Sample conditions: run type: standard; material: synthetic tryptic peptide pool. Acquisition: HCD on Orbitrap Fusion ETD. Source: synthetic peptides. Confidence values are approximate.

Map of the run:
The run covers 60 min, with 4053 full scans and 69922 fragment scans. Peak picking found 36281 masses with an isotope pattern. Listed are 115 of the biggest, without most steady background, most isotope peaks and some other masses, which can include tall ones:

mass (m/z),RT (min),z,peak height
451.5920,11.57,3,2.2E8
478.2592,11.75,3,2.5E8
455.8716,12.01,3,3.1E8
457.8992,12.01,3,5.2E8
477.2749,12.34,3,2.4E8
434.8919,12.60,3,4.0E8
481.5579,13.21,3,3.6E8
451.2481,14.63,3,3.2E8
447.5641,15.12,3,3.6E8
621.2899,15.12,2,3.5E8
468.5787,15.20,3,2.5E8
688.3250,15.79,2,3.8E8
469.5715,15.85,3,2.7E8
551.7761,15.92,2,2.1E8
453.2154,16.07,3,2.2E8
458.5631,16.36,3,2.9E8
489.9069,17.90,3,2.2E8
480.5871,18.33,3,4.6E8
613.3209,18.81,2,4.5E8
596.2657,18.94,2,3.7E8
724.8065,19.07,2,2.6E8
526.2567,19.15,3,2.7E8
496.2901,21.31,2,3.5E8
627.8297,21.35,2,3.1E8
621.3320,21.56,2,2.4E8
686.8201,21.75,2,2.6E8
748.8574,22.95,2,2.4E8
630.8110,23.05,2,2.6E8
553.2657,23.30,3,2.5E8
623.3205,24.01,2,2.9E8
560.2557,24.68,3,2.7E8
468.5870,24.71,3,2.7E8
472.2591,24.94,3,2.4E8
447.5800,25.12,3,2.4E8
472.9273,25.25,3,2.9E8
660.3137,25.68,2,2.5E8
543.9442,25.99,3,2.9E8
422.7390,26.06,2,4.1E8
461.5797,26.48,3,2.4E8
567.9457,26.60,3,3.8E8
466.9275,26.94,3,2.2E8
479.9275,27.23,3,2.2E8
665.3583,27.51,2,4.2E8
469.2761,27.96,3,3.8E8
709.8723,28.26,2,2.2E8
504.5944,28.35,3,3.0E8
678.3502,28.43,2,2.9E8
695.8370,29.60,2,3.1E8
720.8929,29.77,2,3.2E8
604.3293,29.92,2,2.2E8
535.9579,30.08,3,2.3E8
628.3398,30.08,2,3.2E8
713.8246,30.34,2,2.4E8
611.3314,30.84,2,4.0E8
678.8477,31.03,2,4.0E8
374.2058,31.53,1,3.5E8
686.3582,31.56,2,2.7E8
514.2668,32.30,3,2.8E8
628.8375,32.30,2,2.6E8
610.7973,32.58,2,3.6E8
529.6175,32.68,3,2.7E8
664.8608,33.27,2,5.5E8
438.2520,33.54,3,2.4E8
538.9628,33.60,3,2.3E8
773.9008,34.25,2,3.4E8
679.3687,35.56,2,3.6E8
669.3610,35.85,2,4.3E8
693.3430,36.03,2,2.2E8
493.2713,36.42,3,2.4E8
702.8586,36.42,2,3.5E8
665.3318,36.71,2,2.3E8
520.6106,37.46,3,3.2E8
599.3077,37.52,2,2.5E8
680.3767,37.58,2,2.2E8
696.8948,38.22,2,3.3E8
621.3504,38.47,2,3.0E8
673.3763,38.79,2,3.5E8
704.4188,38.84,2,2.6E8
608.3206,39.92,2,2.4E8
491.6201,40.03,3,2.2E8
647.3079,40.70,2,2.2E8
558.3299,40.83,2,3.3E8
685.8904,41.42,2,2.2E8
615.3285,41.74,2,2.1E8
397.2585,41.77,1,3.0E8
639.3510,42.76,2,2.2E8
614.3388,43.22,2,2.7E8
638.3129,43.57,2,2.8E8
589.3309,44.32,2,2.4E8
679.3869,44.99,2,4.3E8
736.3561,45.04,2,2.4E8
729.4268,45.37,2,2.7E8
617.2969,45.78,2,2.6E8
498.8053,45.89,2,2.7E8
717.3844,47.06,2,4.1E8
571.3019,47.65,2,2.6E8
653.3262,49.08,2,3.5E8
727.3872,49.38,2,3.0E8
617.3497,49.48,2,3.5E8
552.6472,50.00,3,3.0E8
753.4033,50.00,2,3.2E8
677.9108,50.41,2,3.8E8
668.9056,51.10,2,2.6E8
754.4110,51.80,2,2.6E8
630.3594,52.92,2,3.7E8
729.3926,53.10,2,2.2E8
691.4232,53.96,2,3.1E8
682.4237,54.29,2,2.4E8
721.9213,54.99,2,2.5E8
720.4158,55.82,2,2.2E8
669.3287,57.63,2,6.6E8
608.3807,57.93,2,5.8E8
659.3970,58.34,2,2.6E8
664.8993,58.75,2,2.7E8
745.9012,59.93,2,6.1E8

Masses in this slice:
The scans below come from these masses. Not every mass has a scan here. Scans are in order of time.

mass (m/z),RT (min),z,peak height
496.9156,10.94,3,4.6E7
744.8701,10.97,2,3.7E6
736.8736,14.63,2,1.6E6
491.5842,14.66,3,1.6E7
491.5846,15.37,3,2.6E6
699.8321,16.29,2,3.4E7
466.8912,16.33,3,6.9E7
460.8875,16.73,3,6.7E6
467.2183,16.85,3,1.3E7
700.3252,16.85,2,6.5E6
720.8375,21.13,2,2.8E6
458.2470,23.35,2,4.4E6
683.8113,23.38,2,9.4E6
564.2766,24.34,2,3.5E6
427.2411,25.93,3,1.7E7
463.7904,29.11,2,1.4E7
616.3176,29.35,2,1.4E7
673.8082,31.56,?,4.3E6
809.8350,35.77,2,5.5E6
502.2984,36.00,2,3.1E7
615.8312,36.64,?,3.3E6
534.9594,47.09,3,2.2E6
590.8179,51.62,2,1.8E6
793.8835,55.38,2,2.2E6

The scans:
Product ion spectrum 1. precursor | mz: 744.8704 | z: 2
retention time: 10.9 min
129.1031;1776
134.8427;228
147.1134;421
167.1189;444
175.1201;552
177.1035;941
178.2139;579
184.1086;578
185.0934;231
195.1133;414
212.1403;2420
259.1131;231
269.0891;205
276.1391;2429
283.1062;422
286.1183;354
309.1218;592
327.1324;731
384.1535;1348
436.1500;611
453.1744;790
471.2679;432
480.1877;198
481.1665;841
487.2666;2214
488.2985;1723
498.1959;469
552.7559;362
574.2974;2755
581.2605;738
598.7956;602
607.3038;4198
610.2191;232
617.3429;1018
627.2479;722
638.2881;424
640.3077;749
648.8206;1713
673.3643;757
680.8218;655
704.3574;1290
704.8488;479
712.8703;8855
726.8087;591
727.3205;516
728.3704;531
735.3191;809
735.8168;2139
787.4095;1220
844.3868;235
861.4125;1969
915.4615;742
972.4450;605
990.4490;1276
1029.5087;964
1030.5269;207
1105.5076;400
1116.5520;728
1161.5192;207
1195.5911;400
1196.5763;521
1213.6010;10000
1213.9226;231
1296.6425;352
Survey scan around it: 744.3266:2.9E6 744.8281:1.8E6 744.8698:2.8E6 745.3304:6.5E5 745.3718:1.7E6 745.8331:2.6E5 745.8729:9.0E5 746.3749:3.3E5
What each peak is: y1 = 175.1201, y4 = 487.2666, y5 = 574.2974, y6 = 673.3643, y7 = 787.4095, y9 = 1029.5087, y10 = 1116.5520, y11 = 1213.6010, y11++ = 607.3038, y12++ = 680.8218, b2 = 276.1391, y11-H2O = 1195.5911, y11-NH3 = 1196.5763, y11-NH3++ = 598.7956, y12-CH4SO = 1296.6425, y12-CH4SO++ = 648.8206, b2-CH4SO = 212.1403, b2-NH3 = 259.1131, precursor-CH4SO++ = 712.8703, int(PS) = 185.0934, int(PSNQNV) = 640.3077, y9 isotope = 1030.5269
Ranked matches:
1. KM(+15.99)PSNQNVSPSQR (0.99)

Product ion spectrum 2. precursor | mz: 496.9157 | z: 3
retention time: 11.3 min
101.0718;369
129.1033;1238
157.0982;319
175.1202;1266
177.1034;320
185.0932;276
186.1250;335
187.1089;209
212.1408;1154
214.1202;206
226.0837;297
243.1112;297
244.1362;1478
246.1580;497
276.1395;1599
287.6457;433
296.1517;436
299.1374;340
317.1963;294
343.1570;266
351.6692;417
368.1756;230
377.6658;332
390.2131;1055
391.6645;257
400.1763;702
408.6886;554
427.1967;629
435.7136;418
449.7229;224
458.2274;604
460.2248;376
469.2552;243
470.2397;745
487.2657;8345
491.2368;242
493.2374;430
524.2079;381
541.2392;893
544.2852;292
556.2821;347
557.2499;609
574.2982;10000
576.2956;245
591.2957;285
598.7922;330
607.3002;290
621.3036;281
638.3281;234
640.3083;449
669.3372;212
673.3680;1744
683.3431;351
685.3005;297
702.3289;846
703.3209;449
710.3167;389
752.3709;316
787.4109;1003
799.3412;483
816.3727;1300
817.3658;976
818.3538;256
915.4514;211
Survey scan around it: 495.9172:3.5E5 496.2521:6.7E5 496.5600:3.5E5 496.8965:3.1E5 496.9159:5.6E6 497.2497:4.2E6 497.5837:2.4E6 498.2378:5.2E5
The same neutral mass as scan 1, at another charge and at about the same time. The peaks in common include that scan's b2, y1, y4, y5, y6, y7 and y11++.
What each peak is: y1 = 175.1202, y3 = 390.2131, y4 = 487.2657, y4++ = 244.1362, y5 = 574.2982, y6 = 673.3680, y7 = 787.4109, y11++ = 607.3002, b2 = 276.1395, b4 = 460.2248, b6 = 702.3289, b6++ = 351.6692, b7 = 816.3727, b7++ = 408.6886, b8++ = 458.2274, y4-H2O = 469.2552, y4-NH3 = 470.2397, y5-H2O = 556.2821, y11-NH3++ = 598.7922, b2-CH4SO = 212.1408, b6-CH4SO = 638.3281, b6-NH3 = 685.3005, b6-NH3++ = 343.1570, b7-CH4SO = 752.3709, b7-NH3 = 799.3412, b7-NH3++ = 400.1763, precursor-NH3+++ = 491.2368, int(PS-CO) = 157.0982, int(PS) = 185.0932, int(NV-CO) = 186.1250, int(VS) = 187.1089, int(NV) = 214.1202, int(NQ) = 243.1112, int(PSN) = 299.1374, int(PSNQ) = 427.1967, int(PSNQN) = 541.2392, int(PSNQNV) = 640.3083, immonium Q = 101.0718, b6 isotope = 703.3209, b7 isotope = 817.3658
Ranked matches:
1. KM(+15.99)PSNQNVSPSQR (0.99)

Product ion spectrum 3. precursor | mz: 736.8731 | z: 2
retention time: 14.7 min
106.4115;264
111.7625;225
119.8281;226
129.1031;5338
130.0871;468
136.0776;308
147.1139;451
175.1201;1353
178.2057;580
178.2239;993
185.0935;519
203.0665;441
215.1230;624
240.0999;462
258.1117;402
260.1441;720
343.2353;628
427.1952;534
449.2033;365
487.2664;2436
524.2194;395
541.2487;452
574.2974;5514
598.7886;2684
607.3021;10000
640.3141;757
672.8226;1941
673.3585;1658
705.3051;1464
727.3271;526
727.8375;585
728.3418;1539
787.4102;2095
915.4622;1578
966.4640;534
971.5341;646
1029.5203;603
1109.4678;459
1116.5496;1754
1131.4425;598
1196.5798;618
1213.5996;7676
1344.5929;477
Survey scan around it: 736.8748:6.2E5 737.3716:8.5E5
Compared with scan 2, the neutral mass is about 15.99 Da lighter. Shared peaks include scan 2's y1, y4, y5, y7 and y11++. Shifted by that mass: that scan's b2 to 260.1441.
What each peak is: y1 = 175.1201, y4 = 487.2664, y5 = 574.2974, y7 = 787.4102, y8 = 915.4622, y9 = 1029.5203, y10 = 1116.5496, y11 = 1213.5996, y11++ = 607.3021, y12++ = 672.8226, b2 = 260.1441, y11-NH3 = 1196.5798, y11-NH3++ = 598.7886, b5-NH3 = 541.2487, int(PS) = 185.0935, int(PSNQ) = 427.1952, int(PSNQNV) = 640.3141
Ranked matches:
1. KMPSNQNVSPSQR (0.99)

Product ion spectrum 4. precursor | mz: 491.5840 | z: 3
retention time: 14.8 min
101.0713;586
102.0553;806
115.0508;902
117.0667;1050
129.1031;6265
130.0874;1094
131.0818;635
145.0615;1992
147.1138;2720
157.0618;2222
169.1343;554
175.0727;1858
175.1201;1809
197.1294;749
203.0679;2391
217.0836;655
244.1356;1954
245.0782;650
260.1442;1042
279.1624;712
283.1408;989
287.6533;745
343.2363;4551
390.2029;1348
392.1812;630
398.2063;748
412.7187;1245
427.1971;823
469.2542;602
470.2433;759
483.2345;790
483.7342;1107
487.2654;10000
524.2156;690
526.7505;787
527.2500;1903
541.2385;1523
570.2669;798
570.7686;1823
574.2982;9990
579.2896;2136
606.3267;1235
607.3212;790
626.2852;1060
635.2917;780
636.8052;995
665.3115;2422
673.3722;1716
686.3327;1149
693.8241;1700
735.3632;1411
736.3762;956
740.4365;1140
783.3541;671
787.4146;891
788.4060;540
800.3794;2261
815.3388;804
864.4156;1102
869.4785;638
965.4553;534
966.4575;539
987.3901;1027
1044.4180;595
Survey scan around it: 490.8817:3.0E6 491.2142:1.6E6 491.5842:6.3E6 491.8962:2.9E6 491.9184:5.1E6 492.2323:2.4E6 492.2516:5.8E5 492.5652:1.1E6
The same neutral mass as scan 3, in a different charge state and at about the same time. Shared peaks include scan 3's b2, y1, y4, y5 and y7.
What each peak is: y1 = 175.1201, y4 = 487.2654, y4++ = 244.1356, y5 = 574.2982, y5++ = 287.6533, y6 = 673.3722, y7 = 787.4146, b2 = 260.1442, b6 = 686.3327, b7 = 800.3794, y4-H2O = 469.2542, y4-NH3 = 470.2433, b4-NH3 = 427.1971, b5-NH3 = 541.2385, b7-NH3 = 783.3541, b7-NH3++ = 392.1812, int(NVSP) = 398.2063, immonium Q = 101.0713, y7 isotope = 788.4060
Ranked matches:
1. KMPSNQNVSPSQR (0.99)

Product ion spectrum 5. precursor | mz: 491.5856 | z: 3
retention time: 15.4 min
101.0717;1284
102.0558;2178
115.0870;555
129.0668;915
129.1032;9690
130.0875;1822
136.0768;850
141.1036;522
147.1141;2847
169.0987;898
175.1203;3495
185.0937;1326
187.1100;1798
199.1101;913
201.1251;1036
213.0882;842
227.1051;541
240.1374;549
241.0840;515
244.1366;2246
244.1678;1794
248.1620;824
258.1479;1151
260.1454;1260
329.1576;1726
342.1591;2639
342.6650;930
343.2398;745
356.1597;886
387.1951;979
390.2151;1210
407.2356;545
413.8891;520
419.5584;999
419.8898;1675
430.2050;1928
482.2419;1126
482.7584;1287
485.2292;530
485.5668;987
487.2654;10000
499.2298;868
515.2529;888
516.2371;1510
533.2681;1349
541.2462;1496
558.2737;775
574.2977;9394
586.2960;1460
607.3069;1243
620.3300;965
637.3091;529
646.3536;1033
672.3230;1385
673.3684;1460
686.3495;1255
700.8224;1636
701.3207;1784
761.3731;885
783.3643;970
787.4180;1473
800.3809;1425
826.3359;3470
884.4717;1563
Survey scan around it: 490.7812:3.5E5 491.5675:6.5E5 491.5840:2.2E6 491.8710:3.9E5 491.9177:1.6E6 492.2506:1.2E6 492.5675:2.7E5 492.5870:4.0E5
Same neutral mass as scan 3, at another charge. The peaks in common include that scan's b2, y1, y4, y5, y7 and y11++.
What each peak is: y1 = 175.1203, y3 = 390.2151, y4 = 487.2654, y4++ = 244.1366, y5 = 574.2977, y6 = 673.3684, y7 = 787.4180, y9++ = 515.2529, y11++ = 607.3069, b2 = 260.1454, b5 = 558.2737, b7 = 800.3809, b5-NH3 = 541.2462, b7-NH3 = 783.3643, b9-NH3++ = 485.2292, b10-H2O++ = 533.2681, immonium Q = 101.0717
Ranked matches:
1. KMPSNQNVSPSQR (0.99)

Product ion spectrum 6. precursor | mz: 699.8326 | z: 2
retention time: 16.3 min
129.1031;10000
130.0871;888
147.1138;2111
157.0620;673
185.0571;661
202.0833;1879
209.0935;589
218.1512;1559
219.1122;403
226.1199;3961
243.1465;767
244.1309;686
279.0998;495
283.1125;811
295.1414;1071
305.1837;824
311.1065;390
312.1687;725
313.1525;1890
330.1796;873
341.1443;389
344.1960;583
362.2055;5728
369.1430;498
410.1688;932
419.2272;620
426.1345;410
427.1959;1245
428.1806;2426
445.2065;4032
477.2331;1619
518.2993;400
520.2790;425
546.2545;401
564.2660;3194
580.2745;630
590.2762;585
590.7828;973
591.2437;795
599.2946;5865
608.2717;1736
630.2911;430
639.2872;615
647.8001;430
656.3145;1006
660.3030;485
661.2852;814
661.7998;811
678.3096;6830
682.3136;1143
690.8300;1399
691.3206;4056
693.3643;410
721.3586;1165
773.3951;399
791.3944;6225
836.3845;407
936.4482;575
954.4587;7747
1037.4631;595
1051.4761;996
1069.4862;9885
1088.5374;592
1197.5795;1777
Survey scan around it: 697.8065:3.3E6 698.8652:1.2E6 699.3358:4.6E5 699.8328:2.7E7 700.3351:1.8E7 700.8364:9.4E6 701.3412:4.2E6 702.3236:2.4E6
What each peak is: y1 = 147.1138, y2 = 218.1512, y3 = 305.1837, y4 = 362.2055, y5 = 477.2331, y6 = 564.2660, y7 = 678.3096, y8 = 791.3944, y9 = 954.4587, y10 = 1069.4862, y11 = 1197.5795, y11++ = 599.2946, y12++ = 656.3145, b2 = 202.0833, b3 = 330.1796, b4 = 445.2065, b5 = 608.2717, b6 = 721.3586, b9 = 1037.4631, y1-H2O = 129.1031, y1-NH3 = 130.0871, y4-H2O = 344.1960, y6-H2O = 546.2545, y7-H2O = 660.3030, y7-NH3 = 661.2852, y9-H2O = 936.4482, y10-H2O = 1051.4761, y11-NH3++ = 590.7828, y12-NH3++ = 647.8001, b2-NH3 = 185.0571, b3-H2O = 312.1687, b3-NH3 = 313.1525, b4-H2O = 427.1959, b4-NH3 = 428.1806, a5 = 580.2745, a6 = 693.3643, precursor-H2O++ = 690.8300, precursor-NH3++ = 691.3206, int(NK) = 243.1465, int(KD) = 244.1309, int(DY) = 279.0998, int(KDYL) = 520.2790
Ranked matches:
1. SNKDYLNSDGSAK (0.99)

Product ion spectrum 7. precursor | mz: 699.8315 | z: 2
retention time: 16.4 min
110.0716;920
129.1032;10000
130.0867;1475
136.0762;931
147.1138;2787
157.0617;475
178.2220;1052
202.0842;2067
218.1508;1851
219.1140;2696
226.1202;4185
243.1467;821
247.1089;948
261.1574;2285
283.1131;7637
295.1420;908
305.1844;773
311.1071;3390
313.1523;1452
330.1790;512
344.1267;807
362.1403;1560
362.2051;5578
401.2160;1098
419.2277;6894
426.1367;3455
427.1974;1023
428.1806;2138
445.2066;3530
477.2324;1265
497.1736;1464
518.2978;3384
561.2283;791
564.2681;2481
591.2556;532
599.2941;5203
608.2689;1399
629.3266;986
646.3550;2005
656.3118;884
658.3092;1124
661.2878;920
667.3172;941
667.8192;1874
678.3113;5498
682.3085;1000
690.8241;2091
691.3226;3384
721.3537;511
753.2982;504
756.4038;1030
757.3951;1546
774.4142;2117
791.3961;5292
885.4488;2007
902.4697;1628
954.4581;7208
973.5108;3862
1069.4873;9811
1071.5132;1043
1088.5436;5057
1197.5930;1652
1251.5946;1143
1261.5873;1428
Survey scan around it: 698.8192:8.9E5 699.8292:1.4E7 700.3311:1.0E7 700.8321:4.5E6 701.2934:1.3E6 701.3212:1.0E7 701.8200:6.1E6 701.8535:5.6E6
Same precursor as scan 6 and at about the same time. The peaks in common include that scan's y6, y7, y8, y9, y10, y11, y11++ and y12++.
What each peak is: y1 = 147.1138, y2 = 218.1508, y3 = 305.1844, y4 = 362.2051, y5 = 477.2324, y6 = 564.2681, y7 = 678.3113, y8 = 791.3961, y9 = 954.4581, y10 = 1069.4873, y11 = 1197.5930, y11++ = 599.2941, y12++ = 656.3118, b2 = 202.0842, b3 = 330.1790, b4 = 445.2066, b5 = 608.2689, b6 = 721.3537, b11++ = 591.2556, y1-H2O = 129.1032, y1-NH3 = 130.0867, y7-NH3 = 661.2878, b3-NH3 = 313.1523, b4-H2O = 427.1974, b4-NH3 = 428.1806, precursor-H2O++ = 690.8241, precursor-NH3++ = 691.3226, int(NK) = 243.1467, immonium Y = 136.0762
Ranked matches:
1. SNKDYLNSDGSAK (0.99)

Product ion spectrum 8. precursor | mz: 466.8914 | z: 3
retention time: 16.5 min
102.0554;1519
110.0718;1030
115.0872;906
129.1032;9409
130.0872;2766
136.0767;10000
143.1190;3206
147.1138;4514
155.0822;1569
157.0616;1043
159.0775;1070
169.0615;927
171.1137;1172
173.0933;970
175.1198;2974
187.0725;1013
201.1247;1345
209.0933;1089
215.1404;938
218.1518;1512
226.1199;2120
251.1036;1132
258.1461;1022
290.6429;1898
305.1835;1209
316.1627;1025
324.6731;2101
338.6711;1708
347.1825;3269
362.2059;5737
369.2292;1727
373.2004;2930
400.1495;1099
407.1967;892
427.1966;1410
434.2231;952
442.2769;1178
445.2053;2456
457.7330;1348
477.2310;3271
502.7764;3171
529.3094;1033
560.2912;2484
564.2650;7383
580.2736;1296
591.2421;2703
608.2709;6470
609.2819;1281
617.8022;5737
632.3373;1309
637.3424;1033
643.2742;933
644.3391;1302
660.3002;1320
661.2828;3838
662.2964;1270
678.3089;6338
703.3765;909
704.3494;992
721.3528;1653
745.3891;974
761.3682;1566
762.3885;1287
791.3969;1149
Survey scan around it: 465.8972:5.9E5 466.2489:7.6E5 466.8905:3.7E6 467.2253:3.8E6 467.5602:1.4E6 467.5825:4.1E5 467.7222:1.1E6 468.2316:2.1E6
The same neutral mass as scan 6, at another charge and at about the same time. The peaks in common include that scan's y1, y2, y3, y4, y5, y6, y7 and y8.
What each peak is: y1 = 147.1138, y2 = 218.1518, y3 = 305.1835, y4 = 362.2059, y5 = 477.2310, y6 = 564.2650, y7 = 678.3089, y8 = 791.3969, b4 = 445.2053, b5 = 608.2709, b6 = 721.3528, y1-H2O = 129.1032, y1-NH3 = 130.0872, y2-NH3 = 201.1247, y4-NH3++ = 173.0933, y7-H2O = 660.3002, y7-NH3 = 661.2828, b4-H2O = 427.1966, a5 = 580.2736, int(SA) = 159.0775, int(KDY) = 407.1967, immonium Y = 136.0767, b5 isotope = 609.2819, y7-NH3 isotope = 662.2964
Ranked matches:
1. SNKDYLNSDGSAK (0.99)

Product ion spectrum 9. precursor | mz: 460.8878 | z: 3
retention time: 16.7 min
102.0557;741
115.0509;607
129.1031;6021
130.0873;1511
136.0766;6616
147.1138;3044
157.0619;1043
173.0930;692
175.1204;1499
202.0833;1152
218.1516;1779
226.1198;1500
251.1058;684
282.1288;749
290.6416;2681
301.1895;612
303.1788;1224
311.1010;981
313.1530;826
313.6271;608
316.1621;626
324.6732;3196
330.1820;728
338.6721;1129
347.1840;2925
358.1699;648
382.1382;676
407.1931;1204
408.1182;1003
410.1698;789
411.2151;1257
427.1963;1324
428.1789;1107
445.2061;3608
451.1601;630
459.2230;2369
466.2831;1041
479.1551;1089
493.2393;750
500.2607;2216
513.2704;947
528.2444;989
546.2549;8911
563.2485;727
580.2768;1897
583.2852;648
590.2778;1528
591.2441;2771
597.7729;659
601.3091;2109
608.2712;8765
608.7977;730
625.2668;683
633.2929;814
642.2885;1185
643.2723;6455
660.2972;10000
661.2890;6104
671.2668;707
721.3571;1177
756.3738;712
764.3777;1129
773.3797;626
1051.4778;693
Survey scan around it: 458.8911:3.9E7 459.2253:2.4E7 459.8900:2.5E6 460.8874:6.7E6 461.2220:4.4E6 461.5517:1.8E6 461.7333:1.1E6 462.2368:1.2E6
Against scan 7, the neutral mass is about 18.01 Da lighter. The peaks in common include that scan's b2, b3, b4, b5, b6, y1 and y2. Shifted by that mass: that scan's y5 to 459.2230, y6 to 546.2549, y7 to 660.2972, y8 to 773.3797, y10 to 1051.4778.
What each peak is: y1 = 147.1138, y2 = 218.1516, y5 = 459.2230, y6 = 546.2549, y7 = 660.2972, y8 = 773.3797, y10 = 1051.4778, b2 = 202.0833, b3 = 330.1820, b4 = 445.2061, b5 = 608.2712, b6 = 721.3571, y1-H2O = 129.1031, y1-NH3 = 130.0873, y4-NH3++ = 173.0930, y6-H2O = 528.2444, y7-H2O = 642.2885, y7-NH3 = 643.2723, b3-NH3 = 313.1530, b4-H2O = 427.1963, b4-NH3 = 428.1789, b5-NH3 = 591.2441, a5 = 580.2768, int(NKD) = 358.1699, int(KDY) = 407.1931, immonium Y = 136.0766
Ranked matches:
1. SNKDYLNSD(-18.01)GSAK (0.50)
2. SNKDYLNSDGS(-18.01)AK (0.30)

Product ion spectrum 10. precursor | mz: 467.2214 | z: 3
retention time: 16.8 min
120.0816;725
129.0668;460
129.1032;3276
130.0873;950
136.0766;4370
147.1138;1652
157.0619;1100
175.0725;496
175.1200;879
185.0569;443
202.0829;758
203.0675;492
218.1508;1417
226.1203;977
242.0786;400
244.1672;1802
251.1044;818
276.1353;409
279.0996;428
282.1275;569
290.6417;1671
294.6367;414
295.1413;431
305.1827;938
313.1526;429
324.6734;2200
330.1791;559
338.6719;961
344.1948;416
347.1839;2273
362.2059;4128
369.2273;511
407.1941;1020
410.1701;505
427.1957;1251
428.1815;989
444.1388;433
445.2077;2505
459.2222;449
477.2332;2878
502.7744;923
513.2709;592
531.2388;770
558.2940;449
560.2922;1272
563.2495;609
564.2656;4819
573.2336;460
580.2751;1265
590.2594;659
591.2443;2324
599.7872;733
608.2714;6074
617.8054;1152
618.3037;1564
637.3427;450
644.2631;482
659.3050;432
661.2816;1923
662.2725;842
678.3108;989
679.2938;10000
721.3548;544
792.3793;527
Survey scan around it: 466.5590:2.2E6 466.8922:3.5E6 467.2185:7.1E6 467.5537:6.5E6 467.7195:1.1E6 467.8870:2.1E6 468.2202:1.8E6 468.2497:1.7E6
Against scan 8, this peptide measures about 0.99 Da heavier. The peaks in common include that scan's b5, b6, y1, y2, y3, y4, y5 and y6. Shifted by that mass: scan 8's y7 to 679.2938, y8 to 792.3793.
What each peak is: y1 = 147.1138, y2 = 218.1508, y3 = 305.1827, y4 = 362.2059, y5 = 477.2332, y6 = 564.2656, y7 = 679.2938, y8 = 792.3793, y11++ = 599.7872, b2 = 202.0829, b3 = 330.1791, b4 = 445.2077, b5 = 608.2714, b6 = 721.3548, y1-H2O = 129.1032, y1-NH3 = 130.0873, y4-H2O = 344.1948, y5-H2O = 459.2222, y7-H2O = 661.2816, y7-NH3 = 662.2725, b2-NH3 = 185.0569, b3-NH3 = 313.1526, b4-H2O = 427.1957, b4-NH3 = 428.1815, b5-H2O = 590.2594, b5-NH3 = 591.2443, a5 = 580.2751, int(N(+0.98)S-CO) = 175.0725, int(N(+0.98)S) = 203.0675, int(DY-CO) = 251.1044, int(DY) = 279.0996, int(KDY) = 407.1941, immonium Y = 136.0766
Ranked matches:
1. SNKDYLN(+0.98)SDGSAK (0.99)

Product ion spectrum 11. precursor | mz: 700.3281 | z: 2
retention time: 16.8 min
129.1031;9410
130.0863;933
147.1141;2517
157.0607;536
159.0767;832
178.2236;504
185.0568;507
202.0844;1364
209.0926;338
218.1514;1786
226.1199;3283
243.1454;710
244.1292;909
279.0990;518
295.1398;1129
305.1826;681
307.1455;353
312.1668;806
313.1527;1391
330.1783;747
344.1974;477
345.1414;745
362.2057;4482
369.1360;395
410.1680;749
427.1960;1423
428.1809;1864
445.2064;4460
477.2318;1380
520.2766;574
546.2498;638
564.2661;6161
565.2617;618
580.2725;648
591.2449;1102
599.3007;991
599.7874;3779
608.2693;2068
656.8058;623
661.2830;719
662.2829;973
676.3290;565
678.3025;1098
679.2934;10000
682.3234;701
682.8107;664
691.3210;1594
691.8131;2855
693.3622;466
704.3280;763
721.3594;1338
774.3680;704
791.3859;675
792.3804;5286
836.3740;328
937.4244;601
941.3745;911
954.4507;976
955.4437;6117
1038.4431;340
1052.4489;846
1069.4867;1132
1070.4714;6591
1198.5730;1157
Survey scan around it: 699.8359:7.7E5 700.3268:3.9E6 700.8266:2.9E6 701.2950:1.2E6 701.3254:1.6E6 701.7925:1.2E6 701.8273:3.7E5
The same neutral mass as scan 10, in a different charge state and at about the same time. Shared peaks include that scan's y2, y3, y4, y5, y6, y7, y8 and y11++.
What each peak is: y1 = 147.1141, y2 = 218.1514, y3 = 305.1826, y4 = 362.2057, y5 = 477.2318, y6 = 564.2661, y7 = 679.2934, y8 = 792.3804, y9 = 955.4437, y10 = 1070.4714, y11 = 1198.5730, y11++ = 599.7874, y12++ = 656.8058, b2 = 202.0844, b3 = 330.1783, b4 = 445.2064, b5 = 608.2693, b6 = 721.3594, b7 = 836.3740, b9 = 1038.4431, y1-H2O = 129.1031, y1-NH3 = 130.0863, y4-H2O = 344.1974, y6-H2O = 546.2498, y7-H2O = 661.2830, y8-H2O = 774.3680, y9-H2O = 937.4244, y10-H2O = 1052.4489, b2-NH3 = 185.0568, b3-H2O = 312.1668, b3-NH3 = 313.1527, b4-H2O = 427.1960, b4-NH3 = 428.1809, b5-NH3 = 591.2449, b6-NH3 = 704.3280, a5 = 580.2725, a6 = 693.3622, precursor-H2O++ = 691.3210, precursor-NH3++ = 691.8131, int(SA) = 159.0767, int(NK) = 243.1454, int(KD) = 244.1292, int(DY) = 279.0990, int(KDYL) = 520.2766, y6 isotope = 565.2617
Ranked matches:
1. SNKDYLN(+0.98)SDGSAK (0.99)

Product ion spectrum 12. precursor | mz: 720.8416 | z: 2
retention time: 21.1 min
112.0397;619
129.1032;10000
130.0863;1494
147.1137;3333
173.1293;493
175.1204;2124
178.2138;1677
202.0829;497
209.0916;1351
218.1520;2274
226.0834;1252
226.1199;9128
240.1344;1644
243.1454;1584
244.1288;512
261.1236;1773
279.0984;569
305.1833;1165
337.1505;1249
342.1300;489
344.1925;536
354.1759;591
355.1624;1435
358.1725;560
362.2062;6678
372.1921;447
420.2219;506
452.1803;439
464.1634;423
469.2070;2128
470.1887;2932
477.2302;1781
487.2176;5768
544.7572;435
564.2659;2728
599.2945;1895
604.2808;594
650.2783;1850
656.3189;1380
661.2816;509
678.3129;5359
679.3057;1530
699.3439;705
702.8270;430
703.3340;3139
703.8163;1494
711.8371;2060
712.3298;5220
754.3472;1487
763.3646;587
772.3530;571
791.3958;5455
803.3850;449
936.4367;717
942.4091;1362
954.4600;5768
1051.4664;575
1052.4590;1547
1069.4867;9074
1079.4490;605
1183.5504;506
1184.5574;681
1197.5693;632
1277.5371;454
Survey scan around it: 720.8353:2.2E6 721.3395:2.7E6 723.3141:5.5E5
Against scan 8, the neutral mass is about 42.02 Da heavier. Shared peaks include that scan's y1, y2, y3, y4, y5, y6, y7 and y8. Shifted by that mass: scan 8's b4 to 487.2176, b5 to 650.2783, b6 to 763.3646.
What each peak is: y1 = 147.1137, y2 = 218.1520, y3 = 305.1833, y4 = 362.2062, y5 = 477.2302, y6 = 564.2659, y7 = 678.3129, y8 = 791.3958, y9 = 954.4600, y10 = 1069.4867, y11 = 1197.5693, y11++ = 599.2945, y12++ = 656.3189, b3 = 372.1921, b4 = 487.2176, b5 = 650.2783, b6 = 763.3646, y1-H2O = 129.1032, y1-NH3 = 130.0863, y7-NH3 = 661.2816, y9-H2O = 936.4367, y10-H2O = 1051.4664, y10-NH3 = 1052.4590, b2-H2O = 226.0834, b3-H2O = 354.1759, b3-NH3 = 355.1624, b4-H2O = 469.2070, b4-NH3 = 470.1887, b12-NH3 = 1277.5371, a3 = 344.1925, precursor-H2O++ = 711.8371, precursor-NH3++ = 712.3298, int(NS) = 202.0829, int(NK) = 243.1454, int(KD) = 244.1288, int(DY) = 279.0984, int(NKD) = 358.1725, y7 isotope = 679.3057
Ranked matches:
1. (+42.01)-SNKDYLNSDGSAK (0.90)

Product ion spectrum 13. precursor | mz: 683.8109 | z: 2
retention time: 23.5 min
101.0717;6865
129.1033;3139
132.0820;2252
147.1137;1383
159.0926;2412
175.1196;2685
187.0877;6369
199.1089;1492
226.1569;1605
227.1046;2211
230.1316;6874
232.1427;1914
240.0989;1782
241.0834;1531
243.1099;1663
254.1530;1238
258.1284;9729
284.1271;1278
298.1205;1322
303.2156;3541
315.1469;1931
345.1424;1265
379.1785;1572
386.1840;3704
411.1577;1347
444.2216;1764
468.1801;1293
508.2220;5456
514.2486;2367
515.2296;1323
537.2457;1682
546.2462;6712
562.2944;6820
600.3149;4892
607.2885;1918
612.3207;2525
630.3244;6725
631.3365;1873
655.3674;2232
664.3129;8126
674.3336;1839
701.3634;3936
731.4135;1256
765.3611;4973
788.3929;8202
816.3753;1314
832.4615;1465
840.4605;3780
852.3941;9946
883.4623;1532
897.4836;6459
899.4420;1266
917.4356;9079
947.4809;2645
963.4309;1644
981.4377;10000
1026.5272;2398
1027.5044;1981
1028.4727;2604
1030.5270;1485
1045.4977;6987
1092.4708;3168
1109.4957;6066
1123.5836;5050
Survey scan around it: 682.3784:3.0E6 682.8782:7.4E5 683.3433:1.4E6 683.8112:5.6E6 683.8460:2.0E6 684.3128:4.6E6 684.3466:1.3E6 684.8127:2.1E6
What each peak is: y1 = 175.1196, y2 = 232.1427, y3 = 379.1785, y4 = 508.2220, y5 = 607.2885, y6 = 664.3129, y7 = 765.3611, y8 = 852.3941, y9 = 981.4377, y10 = 1109.4957, b2 = 258.1284, b3 = 386.1840, b4 = 515.2296, y4-CH4SO = 444.2216, y6-CH4SO = 600.3149, y7-CH4SO = 701.3634, y8-CH4SO = 788.3929, y9-CH4SO = 917.4356, y9-H2O = 963.4309, y10-CH4SO = 1045.4977, y10-NH3 = 1092.4708, y10-H2O++ = 546.2462, a2 = 230.1316, int(QES) = 345.1424, immonium Q = 101.0717, immonium W = 159.0926
Ranked matches:
1. AWQESTGVEM(+15.99)GR (0.99)

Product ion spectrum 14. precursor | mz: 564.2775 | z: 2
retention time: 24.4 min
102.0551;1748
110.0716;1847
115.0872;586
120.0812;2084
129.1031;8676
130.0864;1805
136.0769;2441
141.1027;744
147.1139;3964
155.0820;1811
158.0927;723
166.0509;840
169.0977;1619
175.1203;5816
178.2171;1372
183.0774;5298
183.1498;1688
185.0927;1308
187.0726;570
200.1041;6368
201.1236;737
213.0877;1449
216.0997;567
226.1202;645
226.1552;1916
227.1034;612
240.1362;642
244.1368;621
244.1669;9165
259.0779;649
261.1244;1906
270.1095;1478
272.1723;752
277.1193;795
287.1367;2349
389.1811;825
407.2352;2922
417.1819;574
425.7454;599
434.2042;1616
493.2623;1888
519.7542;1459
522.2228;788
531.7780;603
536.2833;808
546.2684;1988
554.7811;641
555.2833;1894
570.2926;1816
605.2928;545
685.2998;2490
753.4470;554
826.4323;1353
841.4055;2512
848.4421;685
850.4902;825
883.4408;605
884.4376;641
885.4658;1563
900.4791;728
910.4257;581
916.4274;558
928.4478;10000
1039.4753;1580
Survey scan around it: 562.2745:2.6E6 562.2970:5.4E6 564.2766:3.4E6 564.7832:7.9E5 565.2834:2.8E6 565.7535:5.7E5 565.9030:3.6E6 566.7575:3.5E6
What each peak is: y1 = 147.1139, y2 = 244.1669, y3 = 407.2352, y4 = 570.2926, y7 = 841.4055, y8 = 928.4478, b2 = 200.1041, b3 = 287.1367, y1-H2O = 129.1031, y1-NH3 = 130.0864, y2-H2O = 226.1552, y8-H2O = 910.4257, y9-NH3 = 1039.4753, y9-H2O++ = 519.7542, b2-NH3 = 183.0774, b3-NH3 = 270.1095, int(QS) = 216.0997, int(YP) = 261.1244, immonium Y = 136.0769
Ranked matches:
1. AQSGVDYYPK (0.99)

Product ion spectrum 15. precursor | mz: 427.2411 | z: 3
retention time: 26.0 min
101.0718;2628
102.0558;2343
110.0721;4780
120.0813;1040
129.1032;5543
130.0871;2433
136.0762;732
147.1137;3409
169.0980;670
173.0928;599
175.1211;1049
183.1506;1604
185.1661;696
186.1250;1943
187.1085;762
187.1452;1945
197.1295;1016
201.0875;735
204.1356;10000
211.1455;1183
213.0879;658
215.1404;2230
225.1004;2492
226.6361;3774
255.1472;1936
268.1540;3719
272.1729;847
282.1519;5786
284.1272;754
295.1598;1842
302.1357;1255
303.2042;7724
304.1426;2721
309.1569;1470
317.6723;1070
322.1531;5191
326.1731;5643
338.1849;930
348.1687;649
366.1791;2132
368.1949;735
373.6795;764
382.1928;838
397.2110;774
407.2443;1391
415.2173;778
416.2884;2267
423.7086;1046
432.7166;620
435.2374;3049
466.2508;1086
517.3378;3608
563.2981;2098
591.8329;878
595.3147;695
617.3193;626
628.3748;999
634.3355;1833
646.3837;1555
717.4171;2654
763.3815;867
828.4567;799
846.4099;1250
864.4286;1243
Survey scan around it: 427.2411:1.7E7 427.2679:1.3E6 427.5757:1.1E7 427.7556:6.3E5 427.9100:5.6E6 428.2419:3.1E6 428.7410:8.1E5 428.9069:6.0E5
What each peak is: y1 = 147.1137, y2 = 204.1356, y3 = 303.2042, y4 = 416.2884, y5 = 517.3378, y6 = 646.3837, y7 = 717.4171, y11++ = 591.8329, b3 = 322.1531, b4 = 435.2374, b5 = 563.2981, b5++ = 282.1519, b6 = 634.3355, b6++ = 317.6723, b7 = 763.3815, b7++ = 382.1928, b8 = 864.4286, b8++ = 432.7166, y1-H2O = 129.1032, y1-NH3 = 130.0871, y2-H2O = 186.1250, y2-NH3 = 187.1085, y6-H2O = 628.3748, y8-NH3 = 828.4567, b3-H2O = 304.1426, b6-NH3++ = 309.1569, b7-NH3++ = 373.6795, b8-H2O = 846.4099, b8-H2O++ = 423.7086, a4 = 407.2443, int(AE-CO) = 173.0928, int(TL-CO) = 187.1452, int(TL-H2O) = 197.1295, int(AE) = 201.0875, int(TL) = 215.1404, int(SH) = 225.1004, int(AET-H2O) = 284.1272, int(AET) = 302.1357, int(SHL) = 338.1849, int(AETL) = 415.2173, int(SHLQ) = 466.2508, immonium Q = 101.0718, immonium E = 102.0558, immonium H = 110.0721
Ranked matches:
1. PSHLQAETLVGK (0.99)

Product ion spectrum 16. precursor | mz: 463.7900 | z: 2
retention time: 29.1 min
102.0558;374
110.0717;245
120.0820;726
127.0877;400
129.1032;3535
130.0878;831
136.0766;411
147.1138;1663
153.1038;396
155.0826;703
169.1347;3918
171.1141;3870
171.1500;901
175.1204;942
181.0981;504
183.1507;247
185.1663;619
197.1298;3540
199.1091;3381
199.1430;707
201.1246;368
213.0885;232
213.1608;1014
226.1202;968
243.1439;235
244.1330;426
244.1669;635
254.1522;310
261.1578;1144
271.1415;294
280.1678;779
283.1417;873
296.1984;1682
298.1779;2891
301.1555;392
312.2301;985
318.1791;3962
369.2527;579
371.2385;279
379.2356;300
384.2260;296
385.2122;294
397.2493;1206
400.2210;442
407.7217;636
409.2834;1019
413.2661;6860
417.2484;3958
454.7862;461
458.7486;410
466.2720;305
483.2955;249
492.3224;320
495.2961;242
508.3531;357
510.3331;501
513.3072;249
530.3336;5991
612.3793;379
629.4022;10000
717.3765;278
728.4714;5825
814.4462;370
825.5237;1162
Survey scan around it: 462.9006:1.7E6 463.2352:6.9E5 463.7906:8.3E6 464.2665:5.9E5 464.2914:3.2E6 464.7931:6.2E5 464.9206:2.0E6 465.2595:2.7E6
What each peak is: y1 = 147.1138, y2 = 261.1578, y3 = 318.1791, y4 = 417.2484, y5 = 530.3336, y6 = 629.4022, y7 = 728.4714, y8 = 825.5237, y8++ = 413.2661, b2 = 199.1091, b3 = 298.1779, b4 = 397.2493, b5 = 510.3331, y1-H2O = 129.1032, y1-NH3 = 130.0878, y2-H2O = 243.1439, y2-NH3 = 244.1330, y3-NH3 = 301.1555, y4-NH3 = 400.2210, y5-NH3 = 513.3072, y6-NH3 = 612.3793, b2-H2O = 181.0981, b3-H2O = 280.1678, b4-H2O = 379.2356, b5-H2O = 492.3224, a2 = 171.1141, a4 = 369.2527, precursor-H2O++ = 454.7862, int(PV-CO) = 169.1347, int(VV-CO) = 171.1500, int(VL-CO) = 185.1663, int(PV) = 197.1298, int(VV) = 199.1430, int(VL) = 213.1608, int(VGN) = 271.1415, int(PVV) = 296.1984, int(VVL) = 312.2301, int(LVGN) = 384.2260, int(PVVL) = 409.2834, int(PVVLV) = 508.3531
Ranked matches:
1. TPVVLVGNK (0.99)

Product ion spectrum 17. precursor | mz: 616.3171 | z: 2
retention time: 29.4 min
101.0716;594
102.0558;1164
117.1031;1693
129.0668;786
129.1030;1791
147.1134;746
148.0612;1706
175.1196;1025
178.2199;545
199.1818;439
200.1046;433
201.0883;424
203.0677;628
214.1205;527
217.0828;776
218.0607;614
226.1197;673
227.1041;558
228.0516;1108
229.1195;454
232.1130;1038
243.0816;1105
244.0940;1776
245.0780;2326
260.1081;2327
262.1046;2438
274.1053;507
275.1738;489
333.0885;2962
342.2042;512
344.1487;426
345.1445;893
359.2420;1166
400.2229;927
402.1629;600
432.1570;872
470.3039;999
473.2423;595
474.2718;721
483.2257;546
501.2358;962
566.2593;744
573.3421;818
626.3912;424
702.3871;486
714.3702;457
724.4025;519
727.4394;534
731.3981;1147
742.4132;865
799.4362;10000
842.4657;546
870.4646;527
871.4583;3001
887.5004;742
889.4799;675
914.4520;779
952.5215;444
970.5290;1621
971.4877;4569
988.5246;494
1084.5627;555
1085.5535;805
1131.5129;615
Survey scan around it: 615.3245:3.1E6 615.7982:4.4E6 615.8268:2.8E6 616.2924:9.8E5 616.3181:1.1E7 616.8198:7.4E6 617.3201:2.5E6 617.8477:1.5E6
What each peak is: y1 = 148.0612, y2 = 262.1046, y6 = 731.3981, y8 = 887.5004, y9 = 988.5246, b2 = 129.0668, b3 = 244.0940, b4 = 345.1445, b5 = 402.1629, b6 = 501.2358, b8 = 742.4132, b9 = 871.4583, b10 = 970.5290, b11 = 1084.5627, y2-NH3 = 245.0780, y3-NH3 = 344.1487, y6-NH3 = 714.3702, y8-NH3 = 870.4646, y10-H2O = 1085.5535, b6-H2O = 483.2257, b8-H2O = 724.4025, b10-H2O = 952.5215, a2 = 101.0716, a6 = 473.2423, int(GDT) = 274.1053, int(LEV) = 342.2042, int(VKLE) = 470.3039, immonium E = 102.0558
Ranked matches:
1. AGDTGVKLEVNE (0.99)

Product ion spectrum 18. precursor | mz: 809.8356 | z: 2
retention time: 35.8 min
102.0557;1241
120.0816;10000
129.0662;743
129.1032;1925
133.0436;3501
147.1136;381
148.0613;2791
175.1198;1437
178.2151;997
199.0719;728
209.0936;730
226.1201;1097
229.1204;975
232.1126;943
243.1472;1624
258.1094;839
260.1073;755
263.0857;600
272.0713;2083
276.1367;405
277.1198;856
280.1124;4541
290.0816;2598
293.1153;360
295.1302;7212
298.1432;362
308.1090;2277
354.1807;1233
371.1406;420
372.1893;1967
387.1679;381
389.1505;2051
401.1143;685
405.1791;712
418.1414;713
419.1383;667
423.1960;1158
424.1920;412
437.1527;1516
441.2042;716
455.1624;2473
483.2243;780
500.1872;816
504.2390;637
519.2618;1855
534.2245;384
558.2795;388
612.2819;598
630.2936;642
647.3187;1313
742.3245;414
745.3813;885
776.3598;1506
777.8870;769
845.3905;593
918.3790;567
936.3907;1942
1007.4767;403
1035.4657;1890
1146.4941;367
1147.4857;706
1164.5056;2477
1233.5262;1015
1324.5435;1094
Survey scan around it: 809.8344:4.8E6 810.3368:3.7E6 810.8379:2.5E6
What each peak is: y1 = 148.0613, y2 = 295.1302, y3 = 455.1624, b2 = 243.1472, b3 = 372.1893, b4 = 519.2618, b5 = 647.3187, b6 = 776.3598, b7 = 936.3907, b8 = 1035.4657, b9 = 1164.5056, b10 = 1324.5435, y2-H2O = 277.1198, y3-H2O = 437.1527, b2-NH3 = 226.1201, b3-H2O = 354.1807, b5-NH3 = 630.2936, b7-H2O = 918.3790, b9-H2O = 1146.4941, b9-NH3 = 1147.4857, a8 = 1007.4767, int(VE) = 229.1204, int(C(+57.02)V-CO) = 232.1126, int(QE) = 258.1094, int(C(+57.02)V) = 260.1073, int(EC(+57.02)-H2O) = 272.0713, int(FQ) = 276.1367, int(C(+57.02)F-CO) = 280.1124, int(EC(+57.02)) = 290.0816, int(C(+57.02)F) = 308.1090, int(EC(+57.02)V-H2O) = 371.1406, int(EFQ-H2O) = 387.1679, int(EC(+57.02)V) = 389.1505, int(EFQ) = 405.1791, int(QEC(+57.02)) = 418.1414, int(EFQE) = 534.2245, immonium E = 102.0557, immonium F = 120.0816, immonium C(cam) = 133.0436
Ranked matches:
1. NKEFQEC(+57.02)VEC(+57.02)FE (0.99)

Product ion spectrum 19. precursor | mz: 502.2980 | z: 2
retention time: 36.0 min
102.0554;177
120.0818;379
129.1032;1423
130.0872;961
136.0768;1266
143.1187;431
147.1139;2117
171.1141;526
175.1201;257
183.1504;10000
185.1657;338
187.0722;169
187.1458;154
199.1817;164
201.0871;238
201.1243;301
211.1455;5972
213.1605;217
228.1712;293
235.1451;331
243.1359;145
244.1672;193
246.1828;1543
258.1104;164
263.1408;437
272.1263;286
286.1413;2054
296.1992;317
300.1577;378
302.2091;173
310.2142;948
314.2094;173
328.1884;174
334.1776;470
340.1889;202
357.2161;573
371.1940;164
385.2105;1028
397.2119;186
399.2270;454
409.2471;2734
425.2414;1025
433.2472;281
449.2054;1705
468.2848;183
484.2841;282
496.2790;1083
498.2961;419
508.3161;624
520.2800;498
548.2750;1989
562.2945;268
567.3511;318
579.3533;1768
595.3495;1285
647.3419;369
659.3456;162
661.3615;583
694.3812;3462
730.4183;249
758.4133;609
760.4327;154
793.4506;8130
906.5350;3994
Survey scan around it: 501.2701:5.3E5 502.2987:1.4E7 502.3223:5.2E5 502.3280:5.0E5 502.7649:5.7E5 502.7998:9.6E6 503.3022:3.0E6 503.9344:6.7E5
What each peak is: y1 = 147.1139, y2 = 246.1828, y3 = 409.2471, y4 = 508.3161, y5 = 579.3533, y6 = 694.3812, y7 = 793.4506, y8 = 906.5350, b2 = 211.1455, b3 = 310.2142, b4 = 425.2414, b5 = 496.2790, b6 = 595.3495, b7 = 758.4133, y1-H2O = 129.1032, y1-NH3 = 130.0872, y2-H2O = 228.1712, a2 = 183.1504, a5 = 468.2848, a6 = 567.3511, a7 = 730.4183, int(AV-CO) = 143.1187, int(AV) = 171.1141, int(LV-CO) = 185.1657, int(DA) = 187.0722, int(LV) = 213.1605, int(VY-CO) = 235.1451, int(VY) = 263.1408, int(VDA) = 286.1413, int(LVD) = 328.1884, int(AVY) = 334.1776, int(VDAV) = 385.2105, int(LVDA) = 399.2270, int(AVYV) = 433.2472, int(DAVY) = 449.2054, immonium Y = 136.0768
Ranked matches:
1. PLVDAVYVK (0.99)

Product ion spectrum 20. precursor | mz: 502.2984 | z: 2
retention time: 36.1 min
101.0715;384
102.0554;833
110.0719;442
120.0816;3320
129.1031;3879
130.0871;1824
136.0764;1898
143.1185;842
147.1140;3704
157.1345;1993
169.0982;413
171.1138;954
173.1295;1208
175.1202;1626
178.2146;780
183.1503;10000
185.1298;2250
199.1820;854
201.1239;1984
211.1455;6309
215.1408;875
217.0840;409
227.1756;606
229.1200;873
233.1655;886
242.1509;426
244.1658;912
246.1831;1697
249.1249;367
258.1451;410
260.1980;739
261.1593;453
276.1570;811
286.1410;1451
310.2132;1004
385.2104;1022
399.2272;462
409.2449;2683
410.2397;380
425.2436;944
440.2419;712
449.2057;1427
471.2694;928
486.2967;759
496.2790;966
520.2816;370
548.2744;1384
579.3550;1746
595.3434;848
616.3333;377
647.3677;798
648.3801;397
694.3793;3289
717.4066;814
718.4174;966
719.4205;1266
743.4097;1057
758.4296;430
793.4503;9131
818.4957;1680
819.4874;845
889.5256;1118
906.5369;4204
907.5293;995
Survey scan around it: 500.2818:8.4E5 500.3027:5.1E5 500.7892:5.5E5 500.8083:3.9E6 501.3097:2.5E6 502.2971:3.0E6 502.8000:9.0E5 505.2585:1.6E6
Same precursor as scan 19 and at about the same time. Recurring here: scan 19's b6, y1, y2, y3, y5, y6, y7 and y8.
What each peak is: y1 = 147.1140, y2 = 246.1831, y3 = 409.2449, y5 = 579.3550, y6 = 694.3793, y7 = 793.4503, y8 = 906.5369, b2 = 211.1455, b3 = 310.2132, b4 = 425.2436, b5 = 496.2790, b6 = 595.3434, y1-H2O = 129.1031, y1-NH3 = 130.0871, a2 = 183.1503, int(AV-CO) = 143.1185, int(AV) = 171.1138, int(VDA) = 286.1410, int(VDAV) = 385.2104, int(LVDA) = 399.2272, int(DAVY) = 449.2057, immonium Y = 136.0764, y8 isotope = 907.5293
Ranked matches:
1. PLVDAVYVK (0.99)

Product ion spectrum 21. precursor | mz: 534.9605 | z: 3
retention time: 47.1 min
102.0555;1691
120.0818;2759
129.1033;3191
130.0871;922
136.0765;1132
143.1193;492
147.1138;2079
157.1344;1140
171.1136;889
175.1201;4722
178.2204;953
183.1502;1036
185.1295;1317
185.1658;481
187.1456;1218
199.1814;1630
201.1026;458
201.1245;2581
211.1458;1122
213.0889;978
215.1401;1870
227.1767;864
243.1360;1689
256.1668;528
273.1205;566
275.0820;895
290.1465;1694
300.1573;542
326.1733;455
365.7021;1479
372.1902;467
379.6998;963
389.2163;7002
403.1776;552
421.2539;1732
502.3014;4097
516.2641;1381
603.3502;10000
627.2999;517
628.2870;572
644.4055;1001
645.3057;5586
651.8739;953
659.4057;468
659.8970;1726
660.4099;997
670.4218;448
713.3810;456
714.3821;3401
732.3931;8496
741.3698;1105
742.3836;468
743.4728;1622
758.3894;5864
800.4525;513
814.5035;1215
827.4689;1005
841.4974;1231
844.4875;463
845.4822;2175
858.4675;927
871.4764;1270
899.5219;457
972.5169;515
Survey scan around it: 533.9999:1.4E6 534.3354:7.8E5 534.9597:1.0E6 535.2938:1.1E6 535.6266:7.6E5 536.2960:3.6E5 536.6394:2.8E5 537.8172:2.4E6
What each peak is: y1 = 175.1201, y2 = 290.1465, y3 = 389.2163, y4 = 502.3014, y5 = 603.3502, y6 = 732.3931, y7 = 845.4822, b2 = 275.0820, b3 = 403.1776, b4 = 516.2641, b5 = 645.3057, b6 = 758.3894, b6++ = 379.6998, b7 = 871.4764, y2-NH3 = 273.1205, y3-NH3 = 372.1902, y6-H2O = 714.3821, y7-H2O = 827.4689, b5-H2O = 627.2999, b6-NH3 = 741.3698, int(TI-CO) = 187.1456, int(IL-CO) = 199.1814, int(TI) = 215.1401, int(IL) = 227.1767, int(LE) = 243.1360, immonium E = 102.0555, b6-NH3 isotope = 742.3836
Ranked matches:
1. C(+57.02)NKLEILETIVDR (0.99)

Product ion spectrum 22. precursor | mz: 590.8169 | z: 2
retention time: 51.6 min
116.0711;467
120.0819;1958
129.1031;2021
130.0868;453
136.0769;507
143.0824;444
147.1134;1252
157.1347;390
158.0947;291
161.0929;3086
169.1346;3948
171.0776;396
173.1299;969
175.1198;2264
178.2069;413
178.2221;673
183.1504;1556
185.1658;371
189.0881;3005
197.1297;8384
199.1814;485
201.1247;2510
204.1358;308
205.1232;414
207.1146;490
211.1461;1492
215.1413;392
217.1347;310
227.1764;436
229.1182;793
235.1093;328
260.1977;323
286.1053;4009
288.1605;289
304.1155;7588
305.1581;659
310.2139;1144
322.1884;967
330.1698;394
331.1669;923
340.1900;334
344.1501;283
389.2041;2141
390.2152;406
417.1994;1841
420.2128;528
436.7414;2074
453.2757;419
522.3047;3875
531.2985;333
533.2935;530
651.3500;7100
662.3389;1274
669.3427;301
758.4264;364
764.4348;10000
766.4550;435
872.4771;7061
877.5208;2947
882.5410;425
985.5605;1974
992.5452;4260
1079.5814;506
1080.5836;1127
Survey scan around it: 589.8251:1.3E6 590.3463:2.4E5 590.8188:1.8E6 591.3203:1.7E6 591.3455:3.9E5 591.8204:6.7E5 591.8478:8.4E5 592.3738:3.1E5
What each peak is: y1 = 175.1198, y2 = 322.1884, y4 = 522.3047, y5 = 651.3500, y6 = 764.4348, y7 = 877.5208, y8 = 992.5452, y9 = 1079.5814, b2 = 189.0881, b3 = 304.1155, b4 = 417.1994, y1-NH3 = 158.0947, b2-H2O = 171.0776, b3-H2O = 286.1053, a2 = 161.0929, a4 = 389.2041, int(SI-CO) = 173.1299, int(II-CO) = 199.1814, int(SI) = 201.1247, int(II) = 227.1764, int(DI) = 229.1182, int(IES) = 330.1698, immonium F = 120.0819
Ranked matches:
1. TSDIIESIFR (0.99)

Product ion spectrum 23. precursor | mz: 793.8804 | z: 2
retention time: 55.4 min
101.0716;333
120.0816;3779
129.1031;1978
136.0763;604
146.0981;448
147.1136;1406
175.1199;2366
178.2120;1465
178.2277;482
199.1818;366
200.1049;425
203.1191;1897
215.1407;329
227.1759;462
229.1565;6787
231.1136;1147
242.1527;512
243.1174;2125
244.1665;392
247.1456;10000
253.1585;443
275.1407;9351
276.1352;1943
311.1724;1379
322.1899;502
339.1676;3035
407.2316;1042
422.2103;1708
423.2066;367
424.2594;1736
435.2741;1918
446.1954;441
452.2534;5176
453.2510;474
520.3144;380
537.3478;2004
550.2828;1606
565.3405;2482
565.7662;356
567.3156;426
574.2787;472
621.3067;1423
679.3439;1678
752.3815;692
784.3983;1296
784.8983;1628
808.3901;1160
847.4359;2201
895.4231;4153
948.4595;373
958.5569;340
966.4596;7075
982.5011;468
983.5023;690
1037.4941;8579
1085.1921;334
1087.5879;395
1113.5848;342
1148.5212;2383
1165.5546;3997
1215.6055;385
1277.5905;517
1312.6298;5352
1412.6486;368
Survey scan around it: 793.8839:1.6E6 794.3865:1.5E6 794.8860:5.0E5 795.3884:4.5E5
What each peak is: y1 = 175.1199, y2 = 322.1899, y3 = 435.2741, y5 = 679.3439, y6 = 808.3901, y7 = 895.4231, y8 = 966.4596, y10 = 1165.5546, y11 = 1312.6298, b2 = 275.1407, b3 = 422.2103, b5 = 621.3067, b12 = 1412.6486, y10-NH3 = 1148.5212, y10-H2O++ = 574.2787, a2 = 247.1456, int(QA) = 200.1049, int(FQ) = 276.1352, int(FFQ) = 423.2066, immonium Q = 101.0716, immonium F = 120.0816
Ranked matches:
1. (+26.02)-TFFQAASEEDIFR (0.75)

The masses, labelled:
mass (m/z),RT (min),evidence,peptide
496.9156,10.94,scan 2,KM(+15.99)PSNQNVSPSQR
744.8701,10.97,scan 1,KM(+15.99)PSNQNVSPSQR
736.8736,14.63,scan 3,KMPSNQNVSPSQR
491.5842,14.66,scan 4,KMPSNQNVSPSQR
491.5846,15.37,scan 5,KMPSNQNVSPSQR
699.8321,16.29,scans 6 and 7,SNKDYLNSDGSAK
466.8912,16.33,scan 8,SNKDYLNSDGSAK
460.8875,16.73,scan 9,SNKDYLNSD(-18.01)GSAK (site uncertain)
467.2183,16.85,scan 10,SNKDYLN(+0.98)SDGSAK
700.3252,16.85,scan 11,SNKDYLN(+0.98)SDGSAK
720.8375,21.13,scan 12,(+42.01)-SNKDYLNSDGSAK
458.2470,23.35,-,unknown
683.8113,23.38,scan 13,AWQESTGVEM(+15.99)GR
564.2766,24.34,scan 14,AQSGVDYYPK
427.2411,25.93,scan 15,PSHLQAETLVGK
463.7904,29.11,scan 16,TPVVLVGNK
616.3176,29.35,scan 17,AGDTGVKLEVNE
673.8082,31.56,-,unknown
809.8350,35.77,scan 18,NKEFQEC(+57.02)VEC(+57.02)FE
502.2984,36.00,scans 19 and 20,PLVDAVYVK
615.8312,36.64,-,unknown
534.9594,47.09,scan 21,C(+57.02)NKLEILETIVDR
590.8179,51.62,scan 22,TSDIIESIFR
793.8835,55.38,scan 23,(+26.02)-TFFQAASEEDIFR (uncertain)